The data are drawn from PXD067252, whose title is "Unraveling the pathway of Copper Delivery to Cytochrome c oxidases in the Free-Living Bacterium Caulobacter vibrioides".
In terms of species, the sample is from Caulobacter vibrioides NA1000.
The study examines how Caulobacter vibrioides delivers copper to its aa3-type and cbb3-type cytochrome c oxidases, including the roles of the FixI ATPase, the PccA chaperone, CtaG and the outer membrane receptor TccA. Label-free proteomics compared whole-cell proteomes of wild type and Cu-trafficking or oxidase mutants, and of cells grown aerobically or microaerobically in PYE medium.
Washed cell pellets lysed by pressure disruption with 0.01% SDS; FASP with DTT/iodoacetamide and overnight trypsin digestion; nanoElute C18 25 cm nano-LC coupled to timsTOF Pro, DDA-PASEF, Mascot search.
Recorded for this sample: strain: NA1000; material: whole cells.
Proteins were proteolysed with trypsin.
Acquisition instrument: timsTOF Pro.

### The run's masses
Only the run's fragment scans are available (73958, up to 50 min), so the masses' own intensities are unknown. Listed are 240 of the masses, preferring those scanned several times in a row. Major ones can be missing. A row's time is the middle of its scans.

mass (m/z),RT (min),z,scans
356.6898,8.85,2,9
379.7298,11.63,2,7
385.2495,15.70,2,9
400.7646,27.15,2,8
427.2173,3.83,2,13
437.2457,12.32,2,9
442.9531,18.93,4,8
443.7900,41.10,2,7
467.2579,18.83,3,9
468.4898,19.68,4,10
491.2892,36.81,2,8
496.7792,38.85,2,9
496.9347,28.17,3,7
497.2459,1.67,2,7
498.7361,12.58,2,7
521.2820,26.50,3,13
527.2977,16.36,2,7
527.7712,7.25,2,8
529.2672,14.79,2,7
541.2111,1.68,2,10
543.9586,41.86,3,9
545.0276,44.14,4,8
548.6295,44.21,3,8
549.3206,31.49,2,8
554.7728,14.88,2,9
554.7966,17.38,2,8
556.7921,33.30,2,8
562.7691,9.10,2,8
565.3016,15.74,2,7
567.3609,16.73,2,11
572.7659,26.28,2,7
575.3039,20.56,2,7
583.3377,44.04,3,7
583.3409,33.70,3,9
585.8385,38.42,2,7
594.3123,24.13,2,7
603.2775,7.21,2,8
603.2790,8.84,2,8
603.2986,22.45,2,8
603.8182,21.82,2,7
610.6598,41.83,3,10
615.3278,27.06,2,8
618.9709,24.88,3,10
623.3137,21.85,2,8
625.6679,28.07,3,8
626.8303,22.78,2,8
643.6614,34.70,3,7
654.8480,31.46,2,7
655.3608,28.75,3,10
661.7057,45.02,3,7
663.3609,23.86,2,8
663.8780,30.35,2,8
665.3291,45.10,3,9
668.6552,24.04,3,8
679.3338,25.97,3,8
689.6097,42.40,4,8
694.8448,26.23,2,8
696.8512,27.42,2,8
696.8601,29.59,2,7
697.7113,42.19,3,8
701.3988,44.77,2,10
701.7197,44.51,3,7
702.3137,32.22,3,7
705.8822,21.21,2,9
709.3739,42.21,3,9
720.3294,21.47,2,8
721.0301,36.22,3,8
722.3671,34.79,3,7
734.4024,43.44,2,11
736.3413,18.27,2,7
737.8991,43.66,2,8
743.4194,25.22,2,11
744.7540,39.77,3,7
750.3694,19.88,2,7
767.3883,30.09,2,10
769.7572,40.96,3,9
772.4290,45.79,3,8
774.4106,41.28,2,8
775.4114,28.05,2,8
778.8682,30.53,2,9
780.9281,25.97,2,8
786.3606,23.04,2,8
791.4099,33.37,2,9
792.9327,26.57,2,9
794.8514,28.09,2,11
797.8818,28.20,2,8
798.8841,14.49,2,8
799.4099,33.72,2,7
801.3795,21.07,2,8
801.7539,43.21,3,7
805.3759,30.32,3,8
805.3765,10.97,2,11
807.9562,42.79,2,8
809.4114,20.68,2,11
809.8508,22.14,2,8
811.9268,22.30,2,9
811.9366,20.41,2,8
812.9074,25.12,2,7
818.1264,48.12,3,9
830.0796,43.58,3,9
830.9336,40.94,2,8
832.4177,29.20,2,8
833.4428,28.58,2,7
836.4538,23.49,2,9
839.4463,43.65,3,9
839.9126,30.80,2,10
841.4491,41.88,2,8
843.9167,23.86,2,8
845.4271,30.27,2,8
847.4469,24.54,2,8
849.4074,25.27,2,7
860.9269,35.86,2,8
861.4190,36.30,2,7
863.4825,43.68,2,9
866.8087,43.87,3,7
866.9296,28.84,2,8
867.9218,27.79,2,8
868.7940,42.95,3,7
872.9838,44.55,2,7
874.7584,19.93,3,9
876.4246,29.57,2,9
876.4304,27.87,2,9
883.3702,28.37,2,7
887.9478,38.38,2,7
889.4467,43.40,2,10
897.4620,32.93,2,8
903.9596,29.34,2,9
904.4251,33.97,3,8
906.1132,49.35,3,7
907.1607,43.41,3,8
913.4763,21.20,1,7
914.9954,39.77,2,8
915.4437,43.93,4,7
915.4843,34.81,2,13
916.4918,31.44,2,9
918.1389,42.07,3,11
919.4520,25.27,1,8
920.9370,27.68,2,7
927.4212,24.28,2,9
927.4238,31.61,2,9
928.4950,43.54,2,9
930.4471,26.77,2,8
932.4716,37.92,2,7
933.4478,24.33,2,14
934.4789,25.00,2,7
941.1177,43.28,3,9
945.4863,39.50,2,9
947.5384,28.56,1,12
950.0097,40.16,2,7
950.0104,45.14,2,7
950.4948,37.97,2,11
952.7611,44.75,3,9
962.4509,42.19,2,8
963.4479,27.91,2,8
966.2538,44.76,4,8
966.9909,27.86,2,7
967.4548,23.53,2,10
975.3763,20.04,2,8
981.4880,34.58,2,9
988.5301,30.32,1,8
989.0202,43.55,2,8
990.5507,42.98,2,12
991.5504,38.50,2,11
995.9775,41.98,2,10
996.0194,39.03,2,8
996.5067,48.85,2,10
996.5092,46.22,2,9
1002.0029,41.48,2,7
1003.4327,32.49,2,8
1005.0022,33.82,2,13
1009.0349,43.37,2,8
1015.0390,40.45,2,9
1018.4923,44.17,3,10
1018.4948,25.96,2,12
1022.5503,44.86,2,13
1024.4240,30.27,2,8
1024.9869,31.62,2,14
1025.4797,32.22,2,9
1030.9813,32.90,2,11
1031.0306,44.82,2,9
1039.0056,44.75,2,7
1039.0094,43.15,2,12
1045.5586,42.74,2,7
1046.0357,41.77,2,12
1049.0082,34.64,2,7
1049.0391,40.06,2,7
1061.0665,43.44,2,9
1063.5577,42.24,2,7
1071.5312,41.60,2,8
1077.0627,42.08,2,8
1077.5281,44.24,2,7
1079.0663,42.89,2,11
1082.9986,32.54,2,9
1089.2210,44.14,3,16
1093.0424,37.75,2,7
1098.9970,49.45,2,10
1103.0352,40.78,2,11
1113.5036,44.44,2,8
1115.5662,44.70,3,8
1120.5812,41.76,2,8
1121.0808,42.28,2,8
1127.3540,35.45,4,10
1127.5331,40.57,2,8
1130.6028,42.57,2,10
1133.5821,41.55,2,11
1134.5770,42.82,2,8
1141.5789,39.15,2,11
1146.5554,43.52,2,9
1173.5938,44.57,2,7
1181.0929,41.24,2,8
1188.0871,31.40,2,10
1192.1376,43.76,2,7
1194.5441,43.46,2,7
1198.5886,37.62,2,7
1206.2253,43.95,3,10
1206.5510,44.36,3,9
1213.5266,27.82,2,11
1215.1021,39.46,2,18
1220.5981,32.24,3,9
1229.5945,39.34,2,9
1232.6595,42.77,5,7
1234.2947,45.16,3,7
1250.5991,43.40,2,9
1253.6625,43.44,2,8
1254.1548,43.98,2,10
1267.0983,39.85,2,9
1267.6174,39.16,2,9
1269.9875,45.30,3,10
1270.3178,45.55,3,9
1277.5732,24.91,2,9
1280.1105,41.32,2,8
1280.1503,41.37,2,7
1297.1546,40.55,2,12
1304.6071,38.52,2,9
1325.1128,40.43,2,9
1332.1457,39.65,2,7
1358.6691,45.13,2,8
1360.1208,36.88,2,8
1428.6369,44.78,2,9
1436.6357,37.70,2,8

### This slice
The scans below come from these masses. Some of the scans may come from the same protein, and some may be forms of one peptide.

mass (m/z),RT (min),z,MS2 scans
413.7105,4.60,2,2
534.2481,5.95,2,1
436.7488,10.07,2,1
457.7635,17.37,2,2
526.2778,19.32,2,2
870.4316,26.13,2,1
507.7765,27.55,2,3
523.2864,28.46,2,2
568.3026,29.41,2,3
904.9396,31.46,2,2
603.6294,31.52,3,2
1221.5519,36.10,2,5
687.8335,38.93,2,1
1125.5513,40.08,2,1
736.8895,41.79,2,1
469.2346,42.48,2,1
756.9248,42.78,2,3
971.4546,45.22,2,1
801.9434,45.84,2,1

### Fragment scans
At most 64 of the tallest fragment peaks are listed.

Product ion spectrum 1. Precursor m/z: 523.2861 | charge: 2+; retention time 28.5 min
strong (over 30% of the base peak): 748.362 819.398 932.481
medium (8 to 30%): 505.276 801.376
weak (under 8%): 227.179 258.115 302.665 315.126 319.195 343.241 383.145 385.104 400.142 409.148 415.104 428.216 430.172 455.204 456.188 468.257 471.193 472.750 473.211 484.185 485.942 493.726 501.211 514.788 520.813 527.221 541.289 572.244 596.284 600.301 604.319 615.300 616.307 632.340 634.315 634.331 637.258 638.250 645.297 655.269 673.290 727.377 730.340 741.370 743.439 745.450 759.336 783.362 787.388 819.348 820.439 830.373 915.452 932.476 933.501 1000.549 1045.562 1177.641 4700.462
Fragment annotation: 319.20: y3, 505.28: y4, 634.32: y5, 748.36: y6, 819.40: y7, 932.48: y8, 227.18: b2, 541.29: b5, 727.38: b6, 616.31: y5-H2O, 730.34: y6-H2O, 801.38: y7-H2O, 915.45: y8-NH3, 1045.56: precursor, 315.13: int(ANE), 428.22: int(LANE), 430.17: int(NEW), 501.21: int(ANEW)
Peptide matches: {"ILANEWATK": "almost certain"}

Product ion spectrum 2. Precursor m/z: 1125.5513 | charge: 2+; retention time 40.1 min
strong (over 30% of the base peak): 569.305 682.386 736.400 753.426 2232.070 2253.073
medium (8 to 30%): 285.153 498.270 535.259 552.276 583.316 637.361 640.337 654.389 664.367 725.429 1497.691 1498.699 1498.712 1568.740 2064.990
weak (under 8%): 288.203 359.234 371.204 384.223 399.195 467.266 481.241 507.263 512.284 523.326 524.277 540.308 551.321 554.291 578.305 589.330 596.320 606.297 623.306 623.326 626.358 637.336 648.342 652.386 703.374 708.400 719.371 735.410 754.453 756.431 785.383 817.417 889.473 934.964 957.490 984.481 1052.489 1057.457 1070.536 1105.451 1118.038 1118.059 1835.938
Fragment annotation: 288.20: y2, 359.23: y3, 589.33: y5, 703.37: y6, 817.42: y7, 1497.69: y13, 1568.74: y14, 285.15: b3, 384.22: b4, 498.27: b5, 569.31: b6, 682.39: b7, 753.43: b8, 481.24: b5-NH3, 552.28: b6-NH3, 664.37: b7-H2O, 735.41: b8-H2O, 736.40: b8-NH3, 889.47: b10-H2O, 654.39: a7, 725.43: a8, 399.20: int(NVNA), 1498.70: y13 M+1
Peptide matches: {"GINVNAIAPGYFDTNNTEALR": "highly likely"}

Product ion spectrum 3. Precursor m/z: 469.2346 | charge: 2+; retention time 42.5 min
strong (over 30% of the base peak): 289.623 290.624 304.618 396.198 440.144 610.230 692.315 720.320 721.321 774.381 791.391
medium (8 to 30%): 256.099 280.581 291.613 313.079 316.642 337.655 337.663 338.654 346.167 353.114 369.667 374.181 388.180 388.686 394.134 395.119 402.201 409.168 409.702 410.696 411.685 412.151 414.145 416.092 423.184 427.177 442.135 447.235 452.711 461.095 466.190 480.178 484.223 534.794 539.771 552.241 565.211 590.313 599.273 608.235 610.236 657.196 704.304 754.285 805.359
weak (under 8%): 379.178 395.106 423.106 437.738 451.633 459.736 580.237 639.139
Fragment annotation: nothing assigned
Peptide matches: not identified

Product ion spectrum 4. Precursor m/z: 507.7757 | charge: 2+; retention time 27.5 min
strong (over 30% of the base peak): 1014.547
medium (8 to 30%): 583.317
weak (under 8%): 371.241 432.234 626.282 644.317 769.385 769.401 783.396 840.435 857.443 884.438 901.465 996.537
Fragment annotation: 432.23: y3, 644.32: y5, 901.47: y7, 371.24: b3, 583.32: b5, 769.40: b6, 840.44: b7, 783.40: y6-NH3, 884.44: y7-NH3, 1014.55: precursor
Peptide matches: {"ITRPDWAR": "almost certain"}

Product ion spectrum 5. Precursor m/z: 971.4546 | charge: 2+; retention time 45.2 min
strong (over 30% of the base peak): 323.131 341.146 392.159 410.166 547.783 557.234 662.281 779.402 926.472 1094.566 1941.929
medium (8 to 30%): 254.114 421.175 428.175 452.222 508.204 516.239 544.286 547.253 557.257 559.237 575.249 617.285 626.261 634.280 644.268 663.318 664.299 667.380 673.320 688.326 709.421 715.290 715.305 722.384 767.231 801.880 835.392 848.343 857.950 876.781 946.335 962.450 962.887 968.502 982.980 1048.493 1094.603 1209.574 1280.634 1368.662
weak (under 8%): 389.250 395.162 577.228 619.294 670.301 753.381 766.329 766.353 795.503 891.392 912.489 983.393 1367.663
Fragment annotation: 516.24: y4, 617.29: y5, 688.33: y6, 835.39: y7, 673.32: b6, 962.45: precursor-H2O++, 1941.93: precursor
Peptide matches: {"GLEMIEASYLFATPEDR": "highly likely"}

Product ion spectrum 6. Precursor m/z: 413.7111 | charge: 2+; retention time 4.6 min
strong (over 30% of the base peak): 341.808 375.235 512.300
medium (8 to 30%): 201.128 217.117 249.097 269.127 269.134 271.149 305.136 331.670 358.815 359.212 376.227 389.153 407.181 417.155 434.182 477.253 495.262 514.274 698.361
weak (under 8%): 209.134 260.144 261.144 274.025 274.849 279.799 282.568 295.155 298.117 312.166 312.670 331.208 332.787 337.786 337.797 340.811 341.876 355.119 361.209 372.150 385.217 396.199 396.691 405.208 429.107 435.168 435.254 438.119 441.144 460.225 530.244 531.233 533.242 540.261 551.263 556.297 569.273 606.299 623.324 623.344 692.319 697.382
Fragment annotation: 375.24: y3, 512.30: y4, 697.38: y6, 551.26: b5, 495.26: y4-NH3, 623.32: y5-NH3, 312.17: y5-NH3++, 434.18: b4-H2O, 435.17: b4-NH3, 533.24: b5-H2O
Peptide matches: {"EGQHVTR": "highly likely"}

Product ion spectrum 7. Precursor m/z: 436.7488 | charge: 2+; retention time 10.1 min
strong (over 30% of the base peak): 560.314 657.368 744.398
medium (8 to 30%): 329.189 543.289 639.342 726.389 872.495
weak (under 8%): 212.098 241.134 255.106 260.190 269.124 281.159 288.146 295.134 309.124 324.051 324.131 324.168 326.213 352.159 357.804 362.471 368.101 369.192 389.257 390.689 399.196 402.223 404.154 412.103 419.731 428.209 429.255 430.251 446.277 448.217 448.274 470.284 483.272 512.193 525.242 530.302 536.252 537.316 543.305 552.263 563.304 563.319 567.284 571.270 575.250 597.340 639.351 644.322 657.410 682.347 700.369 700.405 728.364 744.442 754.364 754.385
Fragment annotation: nothing assigned
Peptide matches: unassigned

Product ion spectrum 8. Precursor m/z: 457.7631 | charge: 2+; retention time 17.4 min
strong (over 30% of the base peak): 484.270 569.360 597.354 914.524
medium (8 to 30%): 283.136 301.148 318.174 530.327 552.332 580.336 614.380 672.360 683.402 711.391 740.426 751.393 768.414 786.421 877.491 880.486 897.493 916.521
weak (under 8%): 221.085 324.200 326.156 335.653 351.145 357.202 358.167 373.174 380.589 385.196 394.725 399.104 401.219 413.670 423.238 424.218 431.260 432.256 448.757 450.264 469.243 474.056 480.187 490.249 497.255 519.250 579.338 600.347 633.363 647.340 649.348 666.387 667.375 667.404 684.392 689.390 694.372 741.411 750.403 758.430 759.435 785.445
Fragment annotation: nothing assigned
Peptide matches: no peptide assigned

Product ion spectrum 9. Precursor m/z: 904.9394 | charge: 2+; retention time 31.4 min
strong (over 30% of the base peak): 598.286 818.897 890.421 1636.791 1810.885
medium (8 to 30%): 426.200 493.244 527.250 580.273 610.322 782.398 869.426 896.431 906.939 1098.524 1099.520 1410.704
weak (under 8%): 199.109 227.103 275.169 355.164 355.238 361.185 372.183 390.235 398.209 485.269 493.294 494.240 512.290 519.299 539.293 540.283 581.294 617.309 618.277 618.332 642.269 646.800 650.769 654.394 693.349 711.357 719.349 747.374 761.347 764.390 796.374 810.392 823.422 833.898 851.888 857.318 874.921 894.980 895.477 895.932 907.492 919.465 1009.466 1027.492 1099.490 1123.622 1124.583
Fragment annotation: 275.17: y3, 493.24: y5, 890.42: y8, 1027.49: y9, 1098.52: y10, 1410.70: y13, 1636.79: y15, 818.90: y15++, 869.43: y16++, 527.25: b5, 598.29: b6, 711.36: b7, 782.40: b8, 919.47: b9, 796.37: b15++, 1009.47: y9-H2O, 810.39: y15-NH3++, 580.27: b6-H2O, 693.35: b7-H2O, 764.39: b8-H2O, 895.93: precursor-H2O++, 896.43: precursor-NH3++, 199.11: int(TP), 227.10: int(PE), 355.16: int(PEQ), 426.20: int(PEQA), 610.32: int(PEQAIA), 1099.52: y10 M+1
Peptide matches: {"ATPEQAIAHPNWSMGAK": "almost certain"}

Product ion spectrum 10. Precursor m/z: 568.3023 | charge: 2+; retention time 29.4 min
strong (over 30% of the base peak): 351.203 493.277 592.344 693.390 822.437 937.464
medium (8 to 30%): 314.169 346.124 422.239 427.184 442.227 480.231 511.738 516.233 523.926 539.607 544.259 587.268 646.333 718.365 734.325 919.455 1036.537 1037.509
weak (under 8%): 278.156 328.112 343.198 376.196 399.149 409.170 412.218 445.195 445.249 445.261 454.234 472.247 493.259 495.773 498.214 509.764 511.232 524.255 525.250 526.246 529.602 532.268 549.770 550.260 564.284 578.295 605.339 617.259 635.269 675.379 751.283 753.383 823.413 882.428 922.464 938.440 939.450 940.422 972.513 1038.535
Fragment annotation: 351.20: y3, 422.24: y4, 493.28: y5, 592.34: y6, 693.39: y7, 822.44: y8, 937.46: y9, 1036.54: y10, 314.17: b3, 544.26: b5, 675.38: y7-H2O, 919.46: y9-H2O, 509.76: y10-H2O++, 526.25: b5-H2O, 328.11: int(DET-H2O), 343.20: int(TVAA), 346.12: int(DET), 445.20: int(VDET)
Peptide matches: {"VVDETVAAFGK": "almost certain"}

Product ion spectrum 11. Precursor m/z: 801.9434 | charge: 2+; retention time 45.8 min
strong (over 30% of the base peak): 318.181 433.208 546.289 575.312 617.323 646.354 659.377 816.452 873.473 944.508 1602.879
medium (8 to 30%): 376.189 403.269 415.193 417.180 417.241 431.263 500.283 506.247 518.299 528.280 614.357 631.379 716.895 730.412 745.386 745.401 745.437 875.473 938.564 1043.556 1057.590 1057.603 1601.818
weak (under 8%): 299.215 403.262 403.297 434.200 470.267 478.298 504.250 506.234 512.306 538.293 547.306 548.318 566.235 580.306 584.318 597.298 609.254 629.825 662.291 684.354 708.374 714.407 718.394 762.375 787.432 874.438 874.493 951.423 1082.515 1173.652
Fragment annotation: 417.24: y3, 518.30: y4, 575.31: y5, 646.35: y6, 816.45: y8, 873.47: y9, 944.51: y10, 1057.60: y11, 716.90: y14++, 745.40: y15++, 318.18: b3, 431.26: b4, 546.29: b5, 659.38: b6, 730.41: b7, 787.43: b8, 500.28: y4-H2O, 708.37: y14-NH3++, 528.28: b5-H2O, 403.27: a4, 631.38: a6, 1602.88: precursor, 433.21: int(GFLD)
Peptide matches: {"IGFLDIAGAVAGTLER": "almost certain"}

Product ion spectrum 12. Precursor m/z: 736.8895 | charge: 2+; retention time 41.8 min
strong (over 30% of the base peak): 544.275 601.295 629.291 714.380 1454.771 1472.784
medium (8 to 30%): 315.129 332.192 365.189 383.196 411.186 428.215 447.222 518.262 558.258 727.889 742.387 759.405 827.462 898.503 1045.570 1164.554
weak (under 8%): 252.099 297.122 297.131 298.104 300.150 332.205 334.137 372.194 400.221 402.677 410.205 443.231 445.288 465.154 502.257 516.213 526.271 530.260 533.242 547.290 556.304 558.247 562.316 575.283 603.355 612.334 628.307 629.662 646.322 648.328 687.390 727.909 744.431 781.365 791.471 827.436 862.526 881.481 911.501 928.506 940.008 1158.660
Fragment annotation: nothing assigned
Peptide matches: not identified

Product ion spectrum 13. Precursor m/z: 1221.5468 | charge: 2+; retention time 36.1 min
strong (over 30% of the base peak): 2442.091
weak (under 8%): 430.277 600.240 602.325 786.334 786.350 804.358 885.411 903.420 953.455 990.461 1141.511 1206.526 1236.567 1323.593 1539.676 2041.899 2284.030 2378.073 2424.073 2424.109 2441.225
Fragment annotation: 430.28: y4, 602.33: y6, 953.46: y9, 1236.57: y12, 1323.59: y13, 1539.68: y15, 2041.90: y20, 2284.03: y22, 804.36: b8, 903.42: b9, 990.46: b10, 1206.53: b12, 600.24: b6-H2O, 786.35: b8-H2O, 885.41: b9-H2O, 2442.09: precursor
Peptide matches: {"GTLEGC[Carbamidomethyl]SVVSESPADM[Oxidation]GFGDAAIR": "highly likely"}

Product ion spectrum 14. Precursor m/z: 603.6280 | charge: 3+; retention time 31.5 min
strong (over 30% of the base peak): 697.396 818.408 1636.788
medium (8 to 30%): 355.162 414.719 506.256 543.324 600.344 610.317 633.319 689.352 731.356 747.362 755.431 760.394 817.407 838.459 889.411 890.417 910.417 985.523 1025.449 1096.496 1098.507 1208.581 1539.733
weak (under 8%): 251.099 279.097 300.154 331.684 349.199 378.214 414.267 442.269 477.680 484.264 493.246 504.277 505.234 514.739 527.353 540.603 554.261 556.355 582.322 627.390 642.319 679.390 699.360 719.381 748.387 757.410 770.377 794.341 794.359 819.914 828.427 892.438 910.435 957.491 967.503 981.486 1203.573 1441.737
The same neutral mass as scan 9, in a different charge state and at about the same time. Recurring here: scan 9's y5, y8, y10 and y15.
Fragment annotation: 493.25: y5, 890.42: y8, 1098.51: y10, 1539.73: y14, 770.38: y14++, 1636.79: y15, 505.23: y9-H2O++, 633.32: y12-NH3++, 355.16: int(PEQ), 610.32: int(PEQAIA)
Peptide matches: {"ATPEQAIAHPNWSMGAK": "highly likely"}

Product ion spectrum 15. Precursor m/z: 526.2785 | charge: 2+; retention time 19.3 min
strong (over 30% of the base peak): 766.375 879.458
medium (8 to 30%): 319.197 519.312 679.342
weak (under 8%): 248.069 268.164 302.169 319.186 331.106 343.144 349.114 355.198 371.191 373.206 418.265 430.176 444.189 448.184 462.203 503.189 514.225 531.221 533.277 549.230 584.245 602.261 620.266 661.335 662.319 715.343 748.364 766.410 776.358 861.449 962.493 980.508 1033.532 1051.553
Fragment annotation: 319.20: y3, 418.27: y4, 519.31: y5, 679.34: y6, 766.38: y7, 879.46: y8, 980.51: y9, 373.21: b4, 302.17: y3-NH3, 661.34: y6-H2O, 662.32: y6-NH3, 748.36: y7-H2O, 861.45: y8-H2O, 962.49: y9-H2O, 268.16: b3-H2O, 355.20: b4-H2O, 715.34: b7-H2O, 248.07: int(SC[Carbamidomethyl]), 331.11: int(SC[Carbamidomethyl]T-H2O), 349.11: int(SC[Carbamidomethyl]T), 448.18: int(SC[Carbamidomethyl]TV), 462.20: int(TISC[Carbamidomethyl])
Peptide matches: {"ATISC[Carbamidomethyl]TVTAK": "almost certain"}

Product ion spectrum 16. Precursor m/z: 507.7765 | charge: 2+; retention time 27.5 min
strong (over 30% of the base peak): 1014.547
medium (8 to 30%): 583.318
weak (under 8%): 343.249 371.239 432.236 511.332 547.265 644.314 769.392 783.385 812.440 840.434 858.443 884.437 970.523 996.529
Same precursor as scan 4 and at about the same time. The peaks in common include that scan's b3, b5, b6, b7, y3 and y5.
Fragment annotation: 432.24: y3, 547.27: y4, 644.31: y5, 371.24: b3, 583.32: b5, 769.39: b6, 840.43: b7, 783.39: y6-NH3, 884.44: y7-NH3, 343.25: a3, 812.44: a7, 1014.55: precursor
Peptide matches: {"ITRPDWAR": "almost certain"}

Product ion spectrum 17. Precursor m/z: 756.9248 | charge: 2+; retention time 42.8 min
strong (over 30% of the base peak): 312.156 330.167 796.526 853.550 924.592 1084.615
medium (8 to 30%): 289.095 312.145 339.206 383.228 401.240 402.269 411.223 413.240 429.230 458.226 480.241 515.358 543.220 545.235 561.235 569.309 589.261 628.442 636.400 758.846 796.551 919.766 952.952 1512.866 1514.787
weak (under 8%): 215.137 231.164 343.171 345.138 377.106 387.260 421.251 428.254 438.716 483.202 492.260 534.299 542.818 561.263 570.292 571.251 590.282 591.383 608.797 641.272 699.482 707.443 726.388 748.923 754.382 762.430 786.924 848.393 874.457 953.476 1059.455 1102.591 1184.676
Fragment annotation: 402.27: y4, 515.36: y5, 628.44: y6, 699.48: y7, 796.53: y8, 853.55: y9, 924.59: y10, 1084.62: y11, 542.82: y11++, 330.17: b3, 429.23: b4, 589.26: b5, 534.30: y11-NH3++, 312.16: b3-H2O, 411.22: b4-H2O, 571.25: b5-H2O, 401.24: a4, 289.10: int(C[Carbamidomethyl]AG), 339.21: int(GPAL)
Peptide matches: {"ESLVC[Carbamidomethyl]AGPALLAIAK": "almost certain"}

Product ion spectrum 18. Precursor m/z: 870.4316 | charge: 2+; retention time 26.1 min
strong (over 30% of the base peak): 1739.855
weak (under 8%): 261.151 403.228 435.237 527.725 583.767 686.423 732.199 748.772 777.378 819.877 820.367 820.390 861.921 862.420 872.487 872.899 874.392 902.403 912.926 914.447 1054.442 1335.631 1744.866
Fragment annotation: 261.15: y3, 403.23: y5, 686.42: y8, 1054.44: b9, 527.73: b9++, 861.92: precursor-NH3++, 1739.86: precursor, 862.42: precursor-NH3++ M+1
Peptide matches: {"QPDRDSPEEVALAAGGK": "about even"}

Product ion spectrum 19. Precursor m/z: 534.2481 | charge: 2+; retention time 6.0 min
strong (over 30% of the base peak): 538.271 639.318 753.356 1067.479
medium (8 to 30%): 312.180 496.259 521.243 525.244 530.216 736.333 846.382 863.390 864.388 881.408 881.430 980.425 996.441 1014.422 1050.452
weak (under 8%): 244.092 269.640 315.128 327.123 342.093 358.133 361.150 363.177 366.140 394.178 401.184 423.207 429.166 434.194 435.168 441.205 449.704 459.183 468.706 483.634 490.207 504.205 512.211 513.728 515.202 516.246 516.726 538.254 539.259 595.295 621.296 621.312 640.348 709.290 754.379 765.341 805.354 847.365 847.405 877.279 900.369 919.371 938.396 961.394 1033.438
Fragment annotation: 312.18: y2, 538.27: y4, 269.64: y4++, 639.32: y5, 753.36: y6, 881.43: y7, 996.44: y8, 315.13: b3, 429.17: b4, 530.22: b5, 423.21: y3-H2O, 521.24: y4-NH3, 621.31: y5-H2O, 736.33: y6-NH3, 864.39: y7-NH3, 490.21: y8-NH3++, 512.21: b5-H2O, 525.24: precursor-H2O++, 1067.48: precursor, 244.09: int(DQ), 358.13: int(DQN), 441.21: int(QNTP), 459.18: int(DQNT)
Peptide matches: {"ADQNTPEHR": "almost certain"}

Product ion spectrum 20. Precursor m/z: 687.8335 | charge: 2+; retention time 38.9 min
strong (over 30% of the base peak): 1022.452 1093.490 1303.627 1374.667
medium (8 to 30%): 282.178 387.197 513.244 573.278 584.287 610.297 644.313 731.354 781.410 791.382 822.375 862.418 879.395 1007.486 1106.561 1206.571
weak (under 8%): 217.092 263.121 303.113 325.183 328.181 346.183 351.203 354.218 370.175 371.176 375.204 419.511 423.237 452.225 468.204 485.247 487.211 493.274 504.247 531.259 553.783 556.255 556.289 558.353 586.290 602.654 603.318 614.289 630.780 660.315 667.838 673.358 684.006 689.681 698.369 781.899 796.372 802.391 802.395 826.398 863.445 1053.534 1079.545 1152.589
Fragment annotation: 387.20: y3, 573.28: y4, 644.31: y5, 791.38: y6, 862.42: y7, 1022.45: y8, 1093.49: y9, 1206.57: y10, 1303.63: y11, 282.18: b3, 513.24: b5, 584.29: b6, 731.35: b7, 802.39: b8, 370.18: y3-NH3, 556.26: y4-NH3, 556.29: a6, 1374.67: precursor, 303.11: int(AC[Carbamidomethyl]A), 660.32: int(PIAC[Carbamidomethyl]AF)
Peptide matches: {"APIAC[Carbamidomethyl]AFAWPDR": "almost certain"}

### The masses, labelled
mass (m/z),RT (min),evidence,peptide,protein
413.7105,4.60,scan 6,EGQHVTR,Histidine utilization repressor (A0A0H3C748)
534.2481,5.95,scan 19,ADQNTPEHR,tonB1
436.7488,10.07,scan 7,unassigned,-
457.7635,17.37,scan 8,unassigned,-
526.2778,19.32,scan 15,ATISC[Carbamidomethyl]TVTAK,tonB1
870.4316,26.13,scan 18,QPDRDSPEEVALAAGGK (uncertain),"Histidine utilization repressor (A0A0H3C748), if the peptide is right"
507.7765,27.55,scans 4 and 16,ITRPDWAR,tonB1
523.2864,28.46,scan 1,ILANEWATK,2-dehydro-3-deoxy-D-gluconate 5-dehydrogenase (A0A0H3C8A2)
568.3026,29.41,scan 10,VVDETVAAFGK,2-dehydro-3-deoxy-D-gluconate 5-dehydrogenase (A0A0H3C8A2)
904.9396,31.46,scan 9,ATPEQAIAHPNWSMGAK,dxr
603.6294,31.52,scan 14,ATPEQAIAHPNWSMGAK,dxr
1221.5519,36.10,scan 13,GTLEGC[Carbamidomethyl]SVVSESPADM[Oxidation]GFGDAAIR,tonB1
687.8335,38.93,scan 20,APIAC[Carbamidomethyl]AFAWPDR,dxr
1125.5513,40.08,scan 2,GINVNAIAPGYFDTNNTEALR,2-dehydro-3-deoxy-D-gluconate 5-dehydrogenase (A0A0H3C8A2)
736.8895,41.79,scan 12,unassigned,-
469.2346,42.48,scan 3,unassigned,-
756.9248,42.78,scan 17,ESLVC[Carbamidomethyl]AGPALLAIAK,dxr
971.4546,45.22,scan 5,GLEMIEASYLFATPEDR,dxr
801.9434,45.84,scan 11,IGFLDIAGAVAGTLER,dxr

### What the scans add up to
- Scans 1, 2 and 10: 3 peptides of 2-dehydro-3-deoxy-D-gluconate 5-dehydrogenase (CCNA_01559, A0A0H3C8A2). These scans cover residues 74-84 and 173-202 of its 255 residues.
- Scans 4, 13, 15, 16 and 19: 4 peptides of TonB1 protein (tonB1, A0A0H3C912). These scans cover residues 2-10, 147-154 and 178-211 of its 243 residues.
- Scans 5, 9, 11, 14, 17 and 20: 5 peptides of 1-deoxy-D-xylulose 5-phosphate reductoisomerase (dxr, B8GWR7). These scans cover residues 129-143, 194-210, 222-238, 271-282 and 344-359 of its 399 residues.